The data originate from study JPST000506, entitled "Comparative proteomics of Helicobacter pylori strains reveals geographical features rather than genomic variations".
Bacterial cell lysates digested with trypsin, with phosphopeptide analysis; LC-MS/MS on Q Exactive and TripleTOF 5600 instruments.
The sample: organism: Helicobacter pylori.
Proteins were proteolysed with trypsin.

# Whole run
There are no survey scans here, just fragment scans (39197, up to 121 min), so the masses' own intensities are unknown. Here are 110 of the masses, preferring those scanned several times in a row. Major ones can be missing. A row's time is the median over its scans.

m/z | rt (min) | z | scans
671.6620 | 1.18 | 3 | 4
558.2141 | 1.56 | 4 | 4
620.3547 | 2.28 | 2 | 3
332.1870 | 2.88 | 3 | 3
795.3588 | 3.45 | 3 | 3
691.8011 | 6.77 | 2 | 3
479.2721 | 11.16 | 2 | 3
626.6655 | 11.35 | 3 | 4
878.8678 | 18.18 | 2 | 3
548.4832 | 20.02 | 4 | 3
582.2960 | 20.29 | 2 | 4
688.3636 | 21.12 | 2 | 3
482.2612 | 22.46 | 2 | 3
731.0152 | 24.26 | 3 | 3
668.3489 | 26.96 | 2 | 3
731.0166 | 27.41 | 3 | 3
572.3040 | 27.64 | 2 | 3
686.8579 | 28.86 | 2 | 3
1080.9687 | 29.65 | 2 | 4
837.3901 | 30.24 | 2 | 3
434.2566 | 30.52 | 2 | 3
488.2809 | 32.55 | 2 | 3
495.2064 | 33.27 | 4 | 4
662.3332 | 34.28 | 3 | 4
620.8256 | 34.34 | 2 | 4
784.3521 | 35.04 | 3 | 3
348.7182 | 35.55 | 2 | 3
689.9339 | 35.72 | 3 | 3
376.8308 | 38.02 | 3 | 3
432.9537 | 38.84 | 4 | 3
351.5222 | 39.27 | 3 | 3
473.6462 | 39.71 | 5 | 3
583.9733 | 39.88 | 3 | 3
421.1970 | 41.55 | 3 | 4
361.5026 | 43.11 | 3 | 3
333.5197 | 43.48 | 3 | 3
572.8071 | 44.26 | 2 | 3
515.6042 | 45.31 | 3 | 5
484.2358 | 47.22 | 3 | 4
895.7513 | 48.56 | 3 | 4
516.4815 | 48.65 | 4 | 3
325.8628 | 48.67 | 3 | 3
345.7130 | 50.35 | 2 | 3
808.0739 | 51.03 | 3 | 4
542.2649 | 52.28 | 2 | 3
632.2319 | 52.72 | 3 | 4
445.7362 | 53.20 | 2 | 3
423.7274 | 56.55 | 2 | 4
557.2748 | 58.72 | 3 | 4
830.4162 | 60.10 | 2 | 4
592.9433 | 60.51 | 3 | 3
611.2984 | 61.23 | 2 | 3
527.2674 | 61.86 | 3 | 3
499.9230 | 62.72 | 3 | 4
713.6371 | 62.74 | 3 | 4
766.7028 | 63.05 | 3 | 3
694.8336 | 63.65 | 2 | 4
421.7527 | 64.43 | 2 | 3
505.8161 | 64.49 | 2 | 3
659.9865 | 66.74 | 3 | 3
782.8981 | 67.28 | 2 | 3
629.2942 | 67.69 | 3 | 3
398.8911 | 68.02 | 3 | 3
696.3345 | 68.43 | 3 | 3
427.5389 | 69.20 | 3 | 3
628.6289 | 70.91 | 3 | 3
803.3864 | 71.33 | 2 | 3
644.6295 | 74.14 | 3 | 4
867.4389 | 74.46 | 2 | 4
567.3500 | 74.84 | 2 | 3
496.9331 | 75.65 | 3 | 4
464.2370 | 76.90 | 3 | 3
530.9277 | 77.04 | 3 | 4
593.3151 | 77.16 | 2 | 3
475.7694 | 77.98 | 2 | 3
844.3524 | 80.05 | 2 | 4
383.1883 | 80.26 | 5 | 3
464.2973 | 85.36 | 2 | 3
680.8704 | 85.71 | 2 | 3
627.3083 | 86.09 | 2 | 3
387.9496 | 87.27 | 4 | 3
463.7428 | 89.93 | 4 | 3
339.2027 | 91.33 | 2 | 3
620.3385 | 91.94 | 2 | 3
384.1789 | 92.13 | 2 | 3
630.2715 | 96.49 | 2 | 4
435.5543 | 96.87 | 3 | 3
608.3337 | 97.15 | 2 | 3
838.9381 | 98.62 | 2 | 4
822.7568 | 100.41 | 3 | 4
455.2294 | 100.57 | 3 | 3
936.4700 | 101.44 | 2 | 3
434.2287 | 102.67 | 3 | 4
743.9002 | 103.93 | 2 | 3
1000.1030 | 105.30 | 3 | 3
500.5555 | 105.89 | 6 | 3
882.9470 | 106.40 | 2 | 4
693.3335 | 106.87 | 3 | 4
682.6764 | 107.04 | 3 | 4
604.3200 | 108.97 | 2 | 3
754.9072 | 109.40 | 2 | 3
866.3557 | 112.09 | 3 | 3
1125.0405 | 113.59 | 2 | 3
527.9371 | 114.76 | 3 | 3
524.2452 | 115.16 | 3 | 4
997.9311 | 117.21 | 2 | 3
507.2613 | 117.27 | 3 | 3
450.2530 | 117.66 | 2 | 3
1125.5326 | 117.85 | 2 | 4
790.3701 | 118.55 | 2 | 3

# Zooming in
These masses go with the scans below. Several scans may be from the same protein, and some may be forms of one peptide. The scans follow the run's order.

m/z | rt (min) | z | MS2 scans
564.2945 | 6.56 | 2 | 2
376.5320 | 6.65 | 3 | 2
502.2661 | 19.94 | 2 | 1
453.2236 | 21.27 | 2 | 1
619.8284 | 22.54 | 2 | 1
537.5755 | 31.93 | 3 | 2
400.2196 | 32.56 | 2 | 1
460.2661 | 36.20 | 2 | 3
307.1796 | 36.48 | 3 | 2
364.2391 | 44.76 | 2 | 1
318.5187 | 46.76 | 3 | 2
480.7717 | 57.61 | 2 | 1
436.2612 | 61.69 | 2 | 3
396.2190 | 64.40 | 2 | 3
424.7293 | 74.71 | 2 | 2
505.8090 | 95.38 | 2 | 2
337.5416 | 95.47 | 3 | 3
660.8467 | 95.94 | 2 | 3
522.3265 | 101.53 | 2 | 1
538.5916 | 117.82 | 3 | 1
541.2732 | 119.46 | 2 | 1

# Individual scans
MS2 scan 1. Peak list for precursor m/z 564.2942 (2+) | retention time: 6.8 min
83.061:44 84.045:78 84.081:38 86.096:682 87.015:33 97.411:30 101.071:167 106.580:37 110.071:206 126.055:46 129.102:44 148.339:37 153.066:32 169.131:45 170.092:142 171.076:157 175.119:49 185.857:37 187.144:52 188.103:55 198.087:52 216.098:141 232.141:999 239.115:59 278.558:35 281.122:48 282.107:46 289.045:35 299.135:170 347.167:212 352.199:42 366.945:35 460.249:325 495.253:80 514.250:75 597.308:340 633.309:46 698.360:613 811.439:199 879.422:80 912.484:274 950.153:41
Shortlist:
1) QSTITHIDGR 99%
Ion assignments:
- immonium Q-NH3, 84.045
- immonium L/I, 86.096
- a1, 101.071
- immonium H, 110.071
- y1, 175.119
- a2, 188.103
- b2-H2O, 198.087
- b2, 216.098
- y2, 232.141
- internal TH, 239.115
- b3-H2O, 299.135
- y3, 347.167
- internal ITH, 352.199
- y4, 460.249
- b5-NH3, 514.250
- y5, 597.308
- y6, 698.360
- y7, 811.439
- b8-NH3, 879.422
- y8, 912.484

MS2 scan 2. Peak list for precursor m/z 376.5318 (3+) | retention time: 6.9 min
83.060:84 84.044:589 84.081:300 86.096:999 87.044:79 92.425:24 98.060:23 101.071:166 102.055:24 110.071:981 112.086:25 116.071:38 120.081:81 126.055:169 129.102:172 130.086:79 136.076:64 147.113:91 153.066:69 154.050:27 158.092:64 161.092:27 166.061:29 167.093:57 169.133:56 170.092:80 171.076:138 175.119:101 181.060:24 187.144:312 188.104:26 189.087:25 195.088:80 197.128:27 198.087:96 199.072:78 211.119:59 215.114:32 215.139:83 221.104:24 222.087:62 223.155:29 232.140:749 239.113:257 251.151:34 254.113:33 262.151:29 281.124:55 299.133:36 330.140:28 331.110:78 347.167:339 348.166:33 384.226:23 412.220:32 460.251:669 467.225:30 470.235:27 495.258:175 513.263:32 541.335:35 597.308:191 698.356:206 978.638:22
The same neutral mass as scan 1, at another charge and at about the same time. Recurring here: scan 1's y1, y2, y3, y4, y5 and y6.
Shortlist:
1) QSTITHIDGR 99%
Ion assignments:
- immonium Q-NH3, 84.044
- immonium L/I, 86.096
- a1, 101.071
- immonium H, 110.071
- immonium R-NH3, 112.086
- y1-NH3, 158.092
- internal ST-CO, 161.092
- internal ST-H2O, 171.076
- y1, 175.119
- internal TI-CO, 187.144
- a2, 188.104
- internal ST, 189.087
- internal TI-H2O, 197.128
- b2-H2O, 198.087
- b2-NH3, 199.072
- internal TH-CO, 211.119
- y2-NH3, 215.114
- internal TI, 215.139
- internal TH-H2O, 221.104
- internal HI-CO, 223.155
- y2, 232.140
- internal TH, 239.113
- internal HI, 251.151
- b3-H2O, 299.133
- y3-NH3, 330.140
- y3, 347.167
- b4-H2O, 412.220
- y4, 460.251
- internal THID, 467.225
- b5-H2O, 513.263
- y5, 597.308
- y6, 698.356

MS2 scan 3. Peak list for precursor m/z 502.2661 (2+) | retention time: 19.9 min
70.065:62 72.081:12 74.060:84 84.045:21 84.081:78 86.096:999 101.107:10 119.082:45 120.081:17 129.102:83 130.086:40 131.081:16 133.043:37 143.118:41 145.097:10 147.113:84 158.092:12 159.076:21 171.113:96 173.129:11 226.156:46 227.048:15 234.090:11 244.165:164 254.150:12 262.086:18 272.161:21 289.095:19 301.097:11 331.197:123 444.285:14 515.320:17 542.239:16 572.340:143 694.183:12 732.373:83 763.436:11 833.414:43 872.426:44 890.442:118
Shortlist:
1) IGTC(+57.02)GAISPK 99%
Ion assignments:
- immonium P, 70.065
- immonium T, 74.060
- immonium K-NH3, 84.081
- immonium L/I, 86.096
- immonium K, 101.107
- y1-H2O, 129.102
- y1-NH3, 130.086
- internal GT-CO, 131.081
- immonium C(cam), 133.043
- a2, 143.118
- y1, 147.113
- internal GT, 159.076
- b2, 171.113
- y2-H2O, 226.156
- internal TC(+57.02)-CO, 234.090
- y2, 244.165
- b3-H2O, 254.150
- internal TC(+57.02), 262.086
- b3, 272.161
- internal C(+57.02)GA, 289.095
- y3, 331.197
- y4, 444.285
- y5, 515.320
- b6-H2O, 542.239
- y6, 572.340
- y7, 732.373
- y8, 833.414
- y9-H2O, 872.426
- y9, 890.442

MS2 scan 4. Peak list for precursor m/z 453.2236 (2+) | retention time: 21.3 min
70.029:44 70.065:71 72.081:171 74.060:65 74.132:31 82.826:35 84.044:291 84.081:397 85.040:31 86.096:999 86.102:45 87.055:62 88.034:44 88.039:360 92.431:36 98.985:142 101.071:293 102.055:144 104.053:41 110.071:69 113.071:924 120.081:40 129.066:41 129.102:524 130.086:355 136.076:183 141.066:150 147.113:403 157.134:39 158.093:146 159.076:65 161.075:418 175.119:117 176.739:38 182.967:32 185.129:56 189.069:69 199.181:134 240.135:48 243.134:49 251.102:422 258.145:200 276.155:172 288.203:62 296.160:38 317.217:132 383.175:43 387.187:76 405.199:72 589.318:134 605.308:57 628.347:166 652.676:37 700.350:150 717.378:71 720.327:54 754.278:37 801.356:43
Shortlist:
1) GMQALEEK 80%
2) anything else 20%
Ion assignments:
- immonium E-H2O, 84.044
- immonium K-NH3, 84.081
- immonium L/I, 86.096
- immonium Q, 101.071
- immonium E, 102.055
- immonium M, 104.053
- y1-H2O, 129.102
- y1-NH3, 130.086
- y1, 147.113
- a2, 161.075
- b2, 189.069
- y2-H2O, 258.145
- y2, 276.155
- y3-H2O, 387.187
- y3, 405.199
- y5, 589.318
- y6-NH3, 700.350
- y6, 717.378

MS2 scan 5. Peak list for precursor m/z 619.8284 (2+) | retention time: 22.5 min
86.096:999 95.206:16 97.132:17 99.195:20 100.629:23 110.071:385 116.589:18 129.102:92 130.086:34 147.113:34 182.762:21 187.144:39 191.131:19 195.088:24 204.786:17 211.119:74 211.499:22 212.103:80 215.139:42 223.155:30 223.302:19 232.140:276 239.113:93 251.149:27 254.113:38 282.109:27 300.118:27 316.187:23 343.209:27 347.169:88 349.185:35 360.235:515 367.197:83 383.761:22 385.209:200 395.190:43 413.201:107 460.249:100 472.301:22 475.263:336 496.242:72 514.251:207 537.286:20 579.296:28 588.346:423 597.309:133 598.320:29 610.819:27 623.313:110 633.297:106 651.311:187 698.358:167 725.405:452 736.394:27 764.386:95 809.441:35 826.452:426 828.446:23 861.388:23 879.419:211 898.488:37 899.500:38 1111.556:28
Shortlist:
1) (-17.03)-QSTITHIDGRK 99%
Ion assignments:
- immonium L/I, 86.096
- immonium H, 110.071
- y1-H2O, 129.102
- y1-NH3, 130.086
- y1, 147.113
- internal TI-CO, 187.144
- internal TH-CO, 211.119
- internal TI, 215.139
- internal HI-CO, 223.155
- internal TH, 239.113
- internal HI, 251.149
- b3-H2O, 282.109
- b3, 300.118
- internal TIT, 316.187
- y3-NH3, 343.209
- y3, 360.235
- a4, 385.209
- b4-H2O, 395.190
- b4, 413.201
- y4, 475.263
- b5-H2O, 496.242
- b5, 514.251
- y5, 588.346
- precursor-H2O++, 610.819
- a6, 623.313
- b6-H2O, 633.297
- b6, 651.311
- y6, 725.405
- a7, 736.394
- b7, 764.386
- y7, 826.452
- b8, 879.419

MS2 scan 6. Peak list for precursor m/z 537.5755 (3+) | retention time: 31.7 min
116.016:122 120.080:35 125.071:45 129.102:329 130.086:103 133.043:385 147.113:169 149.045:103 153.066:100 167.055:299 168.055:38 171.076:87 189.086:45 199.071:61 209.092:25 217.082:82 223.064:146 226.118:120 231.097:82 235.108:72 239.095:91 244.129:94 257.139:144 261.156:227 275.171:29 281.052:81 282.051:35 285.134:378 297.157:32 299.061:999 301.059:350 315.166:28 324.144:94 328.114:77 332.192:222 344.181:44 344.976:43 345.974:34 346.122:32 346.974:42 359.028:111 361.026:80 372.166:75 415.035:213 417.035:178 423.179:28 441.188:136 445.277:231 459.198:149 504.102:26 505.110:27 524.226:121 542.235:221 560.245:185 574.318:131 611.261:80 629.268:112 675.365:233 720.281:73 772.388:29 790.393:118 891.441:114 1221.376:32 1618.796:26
Shortlist:
1) HFSSTC(+57.02)TDTELANK 99%
Ion assignments:
- immonium F, 120.080
- y1-H2O, 129.102
- y1-NH3, 130.086
- immonium C(cam), 133.043
- y1, 147.113
- y2-NH3, 244.129
- a2, 257.139
- y2, 261.156
- b2, 285.134
- y3-NH3, 315.166
- internal DTE-H2O, 328.114
- y3, 332.192
- internal TEL, 344.181
- internal DTE, 346.122
- b3, 372.166
- b4-H2O, 441.188
- y4, 445.277
- b4, 459.198
- b5-H2O, 542.235
- b5, 560.245
- y5, 574.318
- y6, 675.365
- b6, 720.281
- y7-H2O, 772.388
- y7, 790.393
- y8, 891.441

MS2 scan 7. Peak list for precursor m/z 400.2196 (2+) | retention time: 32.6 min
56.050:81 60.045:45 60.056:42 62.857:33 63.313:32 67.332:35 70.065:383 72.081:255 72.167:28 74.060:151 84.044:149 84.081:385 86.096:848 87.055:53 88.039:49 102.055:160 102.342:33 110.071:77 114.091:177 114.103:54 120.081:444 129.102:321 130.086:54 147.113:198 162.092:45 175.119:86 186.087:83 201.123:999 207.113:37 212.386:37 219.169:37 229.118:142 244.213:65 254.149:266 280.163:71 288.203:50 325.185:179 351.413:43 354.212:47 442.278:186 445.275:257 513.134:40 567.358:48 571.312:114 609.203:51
Shortlist: unknown

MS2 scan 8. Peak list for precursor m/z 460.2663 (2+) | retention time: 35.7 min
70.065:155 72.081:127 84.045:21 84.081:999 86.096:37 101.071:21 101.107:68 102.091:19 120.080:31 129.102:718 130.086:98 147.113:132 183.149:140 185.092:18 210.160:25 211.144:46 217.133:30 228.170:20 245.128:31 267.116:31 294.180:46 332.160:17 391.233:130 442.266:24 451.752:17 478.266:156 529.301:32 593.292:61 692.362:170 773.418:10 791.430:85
Shortlist:
1) KVVDSPFK 99%
Ion assignments:
- immonium P, 70.065
- immonium V, 72.081
- immonium K-NH3, 84.081
- a1, 101.107
- immonium F, 120.080
- y1-H2O, 129.102
- y1-NH3, 130.086
- y1, 147.113
- internal SP, 185.092
- b2-H2O, 210.160
- b2-NH3, 211.144
- internal PF-CO, 217.133
- b2, 228.170
- internal PF, 245.128
- y2, 294.180
- internal SPF, 332.160
- y3, 391.233
- b4, 442.266
- precursor-NH3++, 451.752
- y4, 478.266
- b5, 529.301
- y5, 593.292
- y6, 692.362
- b7, 773.418
- y7, 791.430

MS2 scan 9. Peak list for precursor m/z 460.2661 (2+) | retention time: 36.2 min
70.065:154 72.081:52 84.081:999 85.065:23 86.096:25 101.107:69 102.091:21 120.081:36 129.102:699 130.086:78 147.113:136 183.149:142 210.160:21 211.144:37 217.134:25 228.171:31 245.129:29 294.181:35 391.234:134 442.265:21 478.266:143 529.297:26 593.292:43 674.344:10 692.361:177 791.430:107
The same precursor as scan 8. Shared peaks include that scan's b5, y1, y2, y3, y4, y5, y6 and y7.
Shortlist:
1) KVVDSPFK 99%
Ion assignments:
- immonium P, 70.065
- immonium V, 72.081
- immonium K-NH3, 84.081
- a1, 101.107
- immonium F, 120.081
- y1-H2O, 129.102
- y1-NH3, 130.086
- y1, 147.113
- b2-H2O, 210.160
- b2-NH3, 211.144
- b2, 228.171
- y2, 294.181
- y3, 391.234
- b4, 442.265
- y4, 478.266
- b5, 529.297
- y5, 593.292
- y6-H2O, 674.344
- y6, 692.361
- y7, 791.430

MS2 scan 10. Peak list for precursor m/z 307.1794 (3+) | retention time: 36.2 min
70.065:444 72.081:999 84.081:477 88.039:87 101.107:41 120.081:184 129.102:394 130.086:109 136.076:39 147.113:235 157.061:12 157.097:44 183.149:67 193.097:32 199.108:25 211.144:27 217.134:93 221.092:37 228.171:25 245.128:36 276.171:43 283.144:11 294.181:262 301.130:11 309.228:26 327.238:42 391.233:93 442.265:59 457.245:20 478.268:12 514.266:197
The same neutral mass as scan 9, at another charge and at about the same time. Shared peaks include that scan's b2, b4, y1, y2, y3 and y4.
Shortlist:
1) KVVDSPFK 99%
Ion assignments:
- immonium P, 70.065
- immonium V, 72.081
- immonium K-NH3, 84.081
- immonium D, 88.039
- a1, 101.107
- immonium F, 120.081
- y1-H2O, 129.102
- y1-NH3, 130.086
- y1, 147.113
- b2-NH3, 211.144
- internal PF-CO, 217.134
- b2, 228.171
- internal PF, 245.128
- y2-H2O, 276.171
- y2, 294.181
- b3-H2O, 309.228
- b3, 327.238
- y3, 391.233
- b4, 442.265
- y4, 478.268

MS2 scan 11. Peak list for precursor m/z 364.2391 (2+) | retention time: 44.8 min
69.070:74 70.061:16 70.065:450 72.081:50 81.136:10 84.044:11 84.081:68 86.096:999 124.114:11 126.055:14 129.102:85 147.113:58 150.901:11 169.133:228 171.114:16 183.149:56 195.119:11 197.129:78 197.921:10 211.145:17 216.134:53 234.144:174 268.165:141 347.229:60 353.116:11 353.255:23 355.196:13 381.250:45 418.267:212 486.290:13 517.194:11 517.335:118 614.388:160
Shortlist:
1) IPVALSK 99%
Ion assignments:
- immonium P, 70.065
- immonium V, 72.081
- immonium K-NH3, 84.081
- immonium L/I, 86.096
- y1-H2O, 129.102
- y1, 147.113
- internal PV-CO, 169.133
- internal VA, 171.114
- a2, 183.149
- internal PV, 197.129
- b2, 211.145
- y2-H2O, 216.134
- y2, 234.144
- internal PVA, 268.165
- y3, 347.229
- a4, 353.255
- b4, 381.250
- y4, 418.267
- y5, 517.335
- y6, 614.388

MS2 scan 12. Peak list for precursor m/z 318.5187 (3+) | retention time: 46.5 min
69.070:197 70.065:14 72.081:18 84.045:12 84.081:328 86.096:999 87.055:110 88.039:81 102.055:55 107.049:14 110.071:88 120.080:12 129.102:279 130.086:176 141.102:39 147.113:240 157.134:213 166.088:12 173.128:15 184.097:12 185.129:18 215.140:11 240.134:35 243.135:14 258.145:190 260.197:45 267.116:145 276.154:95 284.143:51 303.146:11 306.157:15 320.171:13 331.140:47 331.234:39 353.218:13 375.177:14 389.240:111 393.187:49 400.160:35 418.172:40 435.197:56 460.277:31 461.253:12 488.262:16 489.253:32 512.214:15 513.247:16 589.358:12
Shortlist: no confident match

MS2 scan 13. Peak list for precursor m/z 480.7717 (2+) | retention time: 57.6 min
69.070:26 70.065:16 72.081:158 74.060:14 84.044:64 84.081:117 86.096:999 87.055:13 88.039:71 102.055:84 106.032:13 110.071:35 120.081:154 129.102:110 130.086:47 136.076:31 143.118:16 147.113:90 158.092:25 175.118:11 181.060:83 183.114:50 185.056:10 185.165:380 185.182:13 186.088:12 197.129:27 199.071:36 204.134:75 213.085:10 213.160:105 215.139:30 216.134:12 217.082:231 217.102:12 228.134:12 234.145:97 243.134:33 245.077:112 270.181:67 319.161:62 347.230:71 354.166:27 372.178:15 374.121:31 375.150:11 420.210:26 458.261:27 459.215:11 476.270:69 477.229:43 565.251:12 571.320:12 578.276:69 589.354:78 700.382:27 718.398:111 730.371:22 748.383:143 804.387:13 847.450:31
Shortlist:
1) IVGITGTN(+0.98)GK 99%
Ion assignments:
- immonium V, 72.081
- immonium T, 74.060
- immonium K-NH3, 84.081
- immonium L/I, 86.096
- y1-H2O, 129.102
- y1-NH3, 130.086
- y1, 147.113
- a2, 185.165
- internal IT-H2O, 197.129
- internal TN(+0.98)-H2O, 199.071
- y2, 204.134
- b2, 213.160
- internal IT, 215.139
- internal TN(+0.98), 217.082
- b3, 270.181
- y3, 319.161
- internal TGTN(+0.98), 375.150
- y4, 420.210
- y5-H2O, 459.215
- y5, 477.229
- y6, 578.276
- y8-H2O, 730.371
- y8, 748.383
- y9, 847.450

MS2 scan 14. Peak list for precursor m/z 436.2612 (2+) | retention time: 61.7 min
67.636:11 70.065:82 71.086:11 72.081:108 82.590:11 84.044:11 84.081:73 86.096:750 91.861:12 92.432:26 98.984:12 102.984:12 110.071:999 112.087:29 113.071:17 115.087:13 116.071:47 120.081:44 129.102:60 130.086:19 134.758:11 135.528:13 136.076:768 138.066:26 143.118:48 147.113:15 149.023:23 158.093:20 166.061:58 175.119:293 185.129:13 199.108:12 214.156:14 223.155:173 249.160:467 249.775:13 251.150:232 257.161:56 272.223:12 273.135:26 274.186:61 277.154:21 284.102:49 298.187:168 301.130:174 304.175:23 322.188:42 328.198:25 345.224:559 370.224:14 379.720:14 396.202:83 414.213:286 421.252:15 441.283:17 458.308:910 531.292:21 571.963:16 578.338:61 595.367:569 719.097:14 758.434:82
Shortlist:
1) LYHLAVR 99%
Ion assignments:
- immonium V, 72.081
- immonium L/I, 86.096
- immonium H, 110.071
- immonium R-NH3, 112.087
- immonium Y, 136.076
- y1-NH3, 158.093
- y1, 175.119
- internal LA, 185.129
- internal HL-CO, 223.155
- a2, 249.160
- internal HL, 251.150
- y2-NH3, 257.161
- internal YH-CO, 273.135
- y2, 274.186
- b2, 277.154
- y5++, 298.187
- internal YH, 301.130
- internal HLA, 322.188
- y3-NH3, 328.198
- y3, 345.224
- y6++, 379.720
- b3-H2O, 396.202
- b3, 414.213
- internal HLAV, 421.252
- y4-NH3, 441.283
- y4, 458.308
- y5-NH3, 578.338
- y5, 595.367
- y6, 758.434

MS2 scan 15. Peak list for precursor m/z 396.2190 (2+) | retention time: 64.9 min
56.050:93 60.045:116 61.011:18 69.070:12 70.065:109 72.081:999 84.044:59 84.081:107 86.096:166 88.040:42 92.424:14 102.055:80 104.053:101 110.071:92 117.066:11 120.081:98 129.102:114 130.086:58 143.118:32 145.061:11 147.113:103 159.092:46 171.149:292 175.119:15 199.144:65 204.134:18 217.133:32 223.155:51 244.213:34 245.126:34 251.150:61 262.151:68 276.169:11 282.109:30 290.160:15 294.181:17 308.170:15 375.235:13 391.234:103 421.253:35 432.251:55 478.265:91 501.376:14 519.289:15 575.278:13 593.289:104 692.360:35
Relative to scan 10, the neutral mass is about 128.09 Da lighter. The peaks in common include scan 10's y1, y2, y3 and y4. Shifted by that mass: that scan's b3 to 199.144 (b2 here).
Shortlist:
1) VVDSPFK 99%
Ion assignments:
- immonium S, 60.045
- immonium P, 70.065
- immonium V, 72.081
- immonium K-NH3, 84.081
- immonium D, 88.040
- immonium F, 120.081
- y1-H2O, 129.102
- y1-NH3, 130.086
- y1, 147.113
- a2, 171.149
- b2, 199.144
- internal PF-CO, 217.133
- internal PF, 245.126
- y2-H2O, 276.169
- y2, 294.181
- y3, 391.234
- y4, 478.265
- y5-H2O, 575.278
- y5, 593.289
- y6, 692.360

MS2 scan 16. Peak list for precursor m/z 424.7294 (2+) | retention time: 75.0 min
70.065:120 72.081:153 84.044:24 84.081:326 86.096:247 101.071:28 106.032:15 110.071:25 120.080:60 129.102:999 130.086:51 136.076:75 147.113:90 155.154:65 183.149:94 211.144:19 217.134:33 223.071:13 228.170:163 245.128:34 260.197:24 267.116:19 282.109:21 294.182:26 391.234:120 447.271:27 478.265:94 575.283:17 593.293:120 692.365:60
Against scan 15, the neutral mass is about 57.02 Da heavier. Recurring here: that scan's y1, y2, y3, y4, y5 and y6.
Shortlist:
1) (+57.02)-VVDSPFK 85%
2) anything else 15%
Ion assignments:
- immonium P, 70.065
- immonium V, 72.081
- immonium K-NH3, 84.081
- immonium F, 120.080
- a1, 129.102
- y1-NH3, 130.086
- y1, 147.113
- internal PF-CO, 217.134
- a2, 228.170
- internal PF, 245.128
- y2, 294.182
- y3, 391.234
- y4, 478.265
- y5-H2O, 575.283
- y5, 593.293
- y6, 692.365

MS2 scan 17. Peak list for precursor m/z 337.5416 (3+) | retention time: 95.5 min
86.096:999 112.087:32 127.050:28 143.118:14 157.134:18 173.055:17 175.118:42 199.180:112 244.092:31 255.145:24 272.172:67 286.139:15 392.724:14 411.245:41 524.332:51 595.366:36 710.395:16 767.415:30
Shortlist:
1) LLGDALRPR 90%
Ion assignments:
- immonium L/I, 86.096
- immonium R-NH3, 112.087
- internal GD, 173.055
- y1, 175.118
- a2, 199.180
- internal GDA, 244.092
- y2-NH3, 255.145
- y2, 272.172
- internal LGD, 286.139
- y7++, 392.724
- y3-NH3, 411.245
- y4-NH3, 524.332
- y5-NH3, 595.366
- y6-NH3, 710.395
- y7-NH3, 767.415

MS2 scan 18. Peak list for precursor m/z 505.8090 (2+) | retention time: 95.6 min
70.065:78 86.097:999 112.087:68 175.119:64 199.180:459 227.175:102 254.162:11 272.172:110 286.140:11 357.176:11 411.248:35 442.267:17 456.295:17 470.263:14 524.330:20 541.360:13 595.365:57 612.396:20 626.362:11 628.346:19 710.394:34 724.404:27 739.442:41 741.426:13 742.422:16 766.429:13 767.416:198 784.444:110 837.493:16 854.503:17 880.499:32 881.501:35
Shortlist:
1) LLGDALRPR 99%
Ion assignments:
- immonium P, 70.065
- immonium L/I, 86.097
- immonium R-NH3, 112.087
- y1, 175.119
- a2, 199.180
- b2, 227.175
- y2-H2O, 254.162
- y2, 272.172
- internal LGD, 286.140
- internal LGDA, 357.176
- y3-NH3, 411.248
- a5, 442.267
- b5, 470.263
- y4-NH3, 524.330
- y4, 541.360
- y5-NH3, 595.365
- y5, 612.396
- y6-NH3, 710.394
- b7, 739.442
- y7-H2O, 766.429
- y7-NH3, 767.416
- y7, 784.444
- y8-NH3, 880.499
- y8-NH3 isotope, 881.501

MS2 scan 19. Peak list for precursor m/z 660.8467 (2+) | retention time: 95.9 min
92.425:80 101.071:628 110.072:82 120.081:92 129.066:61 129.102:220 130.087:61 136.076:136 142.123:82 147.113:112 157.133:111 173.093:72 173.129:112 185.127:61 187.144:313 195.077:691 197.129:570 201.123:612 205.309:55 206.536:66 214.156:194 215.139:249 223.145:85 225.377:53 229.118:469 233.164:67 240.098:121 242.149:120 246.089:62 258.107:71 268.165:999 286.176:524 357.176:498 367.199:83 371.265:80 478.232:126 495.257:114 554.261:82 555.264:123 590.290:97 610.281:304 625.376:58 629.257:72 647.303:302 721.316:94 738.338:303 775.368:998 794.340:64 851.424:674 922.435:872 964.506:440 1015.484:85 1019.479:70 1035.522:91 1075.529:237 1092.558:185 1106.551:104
Shortlist:
1) ITALFGAGGDRDK 99%
Ion assignments:
- internal GA-CO, 101.071
- immonium F, 120.081
- internal GA, 129.066
- y1-H2O, 129.102
- y1-NH3, 130.087
- y1, 147.113
- internal AL-CO, 157.133
- internal TA, 173.093
- internal AL, 185.127
- a2, 187.144
- b2-H2O, 197.129
- b2, 215.139
- b3-H2O, 268.165
- b3, 286.176
- y5, 590.290
- y8, 775.368
- y9, 922.435
- y10, 1035.522
- y11, 1106.551

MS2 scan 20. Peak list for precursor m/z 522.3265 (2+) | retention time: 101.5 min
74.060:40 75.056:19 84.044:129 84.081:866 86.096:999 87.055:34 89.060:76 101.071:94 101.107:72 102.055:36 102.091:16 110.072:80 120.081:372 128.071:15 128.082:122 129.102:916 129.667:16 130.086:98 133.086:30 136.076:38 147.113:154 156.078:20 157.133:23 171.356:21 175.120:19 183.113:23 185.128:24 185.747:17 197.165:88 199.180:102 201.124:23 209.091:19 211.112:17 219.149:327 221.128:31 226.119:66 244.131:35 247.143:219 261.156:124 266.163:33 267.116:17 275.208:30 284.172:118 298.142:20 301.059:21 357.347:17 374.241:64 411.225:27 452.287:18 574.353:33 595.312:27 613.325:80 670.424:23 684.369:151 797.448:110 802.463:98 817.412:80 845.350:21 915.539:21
Shortlist:
1) KIEVSLLNK 99%
Ion assignments:
- immonium E-H2O, 84.044
- immonium K-NH3, 84.081
- immonium L/I, 86.096
- immonium N, 87.055
- a1, 101.107
- immonium E, 102.055
- y1-H2O, 129.102
- y1-NH3, 130.086
- y1, 147.113
- y2-NH3, 244.131
- y2, 261.156
- y3, 374.241
- b4-H2O, 452.287
- y5, 574.353
- b6, 670.424
- y7, 802.463
- y8, 915.539

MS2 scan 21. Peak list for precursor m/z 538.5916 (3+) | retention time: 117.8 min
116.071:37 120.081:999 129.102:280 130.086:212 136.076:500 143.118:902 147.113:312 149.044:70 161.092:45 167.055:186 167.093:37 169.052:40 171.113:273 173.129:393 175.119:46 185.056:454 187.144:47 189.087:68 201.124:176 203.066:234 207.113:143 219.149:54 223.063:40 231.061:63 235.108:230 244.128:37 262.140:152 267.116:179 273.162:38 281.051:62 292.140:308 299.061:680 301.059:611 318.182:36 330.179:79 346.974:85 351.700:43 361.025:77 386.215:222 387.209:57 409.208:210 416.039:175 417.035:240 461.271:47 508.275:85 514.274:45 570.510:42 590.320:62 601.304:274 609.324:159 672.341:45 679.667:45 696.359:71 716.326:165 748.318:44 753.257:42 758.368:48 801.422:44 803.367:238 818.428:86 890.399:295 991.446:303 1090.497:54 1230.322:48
Shortlist: no confident match

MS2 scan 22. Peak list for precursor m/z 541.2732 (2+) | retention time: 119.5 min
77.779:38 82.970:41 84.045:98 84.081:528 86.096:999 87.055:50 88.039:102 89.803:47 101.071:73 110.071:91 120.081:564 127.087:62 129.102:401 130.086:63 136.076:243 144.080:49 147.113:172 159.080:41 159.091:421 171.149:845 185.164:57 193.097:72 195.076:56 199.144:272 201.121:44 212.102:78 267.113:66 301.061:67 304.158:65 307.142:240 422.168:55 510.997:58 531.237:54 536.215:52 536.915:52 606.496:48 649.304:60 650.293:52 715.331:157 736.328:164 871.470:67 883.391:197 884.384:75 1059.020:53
Shortlist:
1) VVFSINDC(+57.02)K 99%
Ion assignments:
- immonium K-NH3, 84.081
- immonium L/I, 86.096
- immonium N, 87.055
- immonium D, 88.039
- immonium F, 120.081
- y1-H2O, 129.102
- y1-NH3, 130.086
- y1, 147.113
- a2, 171.149
- b2, 199.144
- internal SI, 201.121
- y2, 307.142
- y3, 422.168
- y4, 536.215
- y5, 649.304
- y6, 736.328
- y7, 883.391

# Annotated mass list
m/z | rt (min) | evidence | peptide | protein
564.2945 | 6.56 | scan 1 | QSTITHIDGR | rplR
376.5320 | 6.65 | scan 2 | QSTITHIDGR | rplR
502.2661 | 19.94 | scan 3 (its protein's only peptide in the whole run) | IGTC(+57.02)GAISPK | deoB (rests on one peptide)
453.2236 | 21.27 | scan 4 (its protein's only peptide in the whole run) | GMQALEEK (uncertain) | Campylobacter invasion antigen D C-terminal domain-containing protein (A0AAD1DDQ7), if the peptide is right (rests on one peptide)
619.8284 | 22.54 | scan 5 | (-17.03)-QSTITHIDGRK | rplR
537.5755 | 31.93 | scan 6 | HFSSTC(+57.02)TDTELANK | OriC activity response regulator (A0A2T6NZ40)
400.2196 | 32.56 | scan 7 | unknown | -
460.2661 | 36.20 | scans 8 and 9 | KVVDSPFK | rpsR
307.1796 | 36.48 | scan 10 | KVVDSPFK | rpsR
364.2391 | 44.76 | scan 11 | IPVALSK | Pyridine nucleotide-disulfide oxidoreductase (A0AB36KC76)
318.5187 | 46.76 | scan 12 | unknown | -
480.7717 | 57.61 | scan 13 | IVGITGTN(+0.98)GK | murE
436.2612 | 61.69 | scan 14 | LYHLAVR | rplM
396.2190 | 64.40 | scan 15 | VVDSPFK | rpsR
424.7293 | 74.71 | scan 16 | (+57.02)-VVDSPFK | rpsR
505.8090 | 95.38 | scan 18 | LLGDALRPR | rplR
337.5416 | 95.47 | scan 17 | LLGDALRPR | rplR
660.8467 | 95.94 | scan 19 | ITALFGAGGDRDK | murE
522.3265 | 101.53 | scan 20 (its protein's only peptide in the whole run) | KIEVSLLNK | copA (rests on one peptide)
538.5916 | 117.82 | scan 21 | unknown | -
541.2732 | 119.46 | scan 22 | VVFSINDC(+57.02)K | Pyridine nucleotide-disulfide oxidoreductase (A0AB36KC76)

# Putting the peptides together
- Scans 1, 2, 5, 17 and 18: 3 peptides of Large ribosomal subunit protein uL18 (rplR, P56043). These scans cover residues 25-33 and 53-63 of its 119 residues.
- Scans 8, 9, 10, 15 and 16: 2 peptides of Small ribosomal subunit protein bS18 (rpsR, P66459). These scans cover residues 76-83 of its 85 residues.
- Scans 11 and 22: 2 peptides of Pyridine nucleotide-disulfide oxidoreductase (B0X41_06280, A0AB36KC76). These scans cover residues 144-150 and 152-160 of its 324 residues.
- Scans 13 and 19: 2 peptides of UDP-N-acetylmuramoyl-L-alanyl-D-glutamate--2,6-diaminopimelate ligase (murE, O26027). These scans cover residues 69-78 and 330-342 of its 447 residues.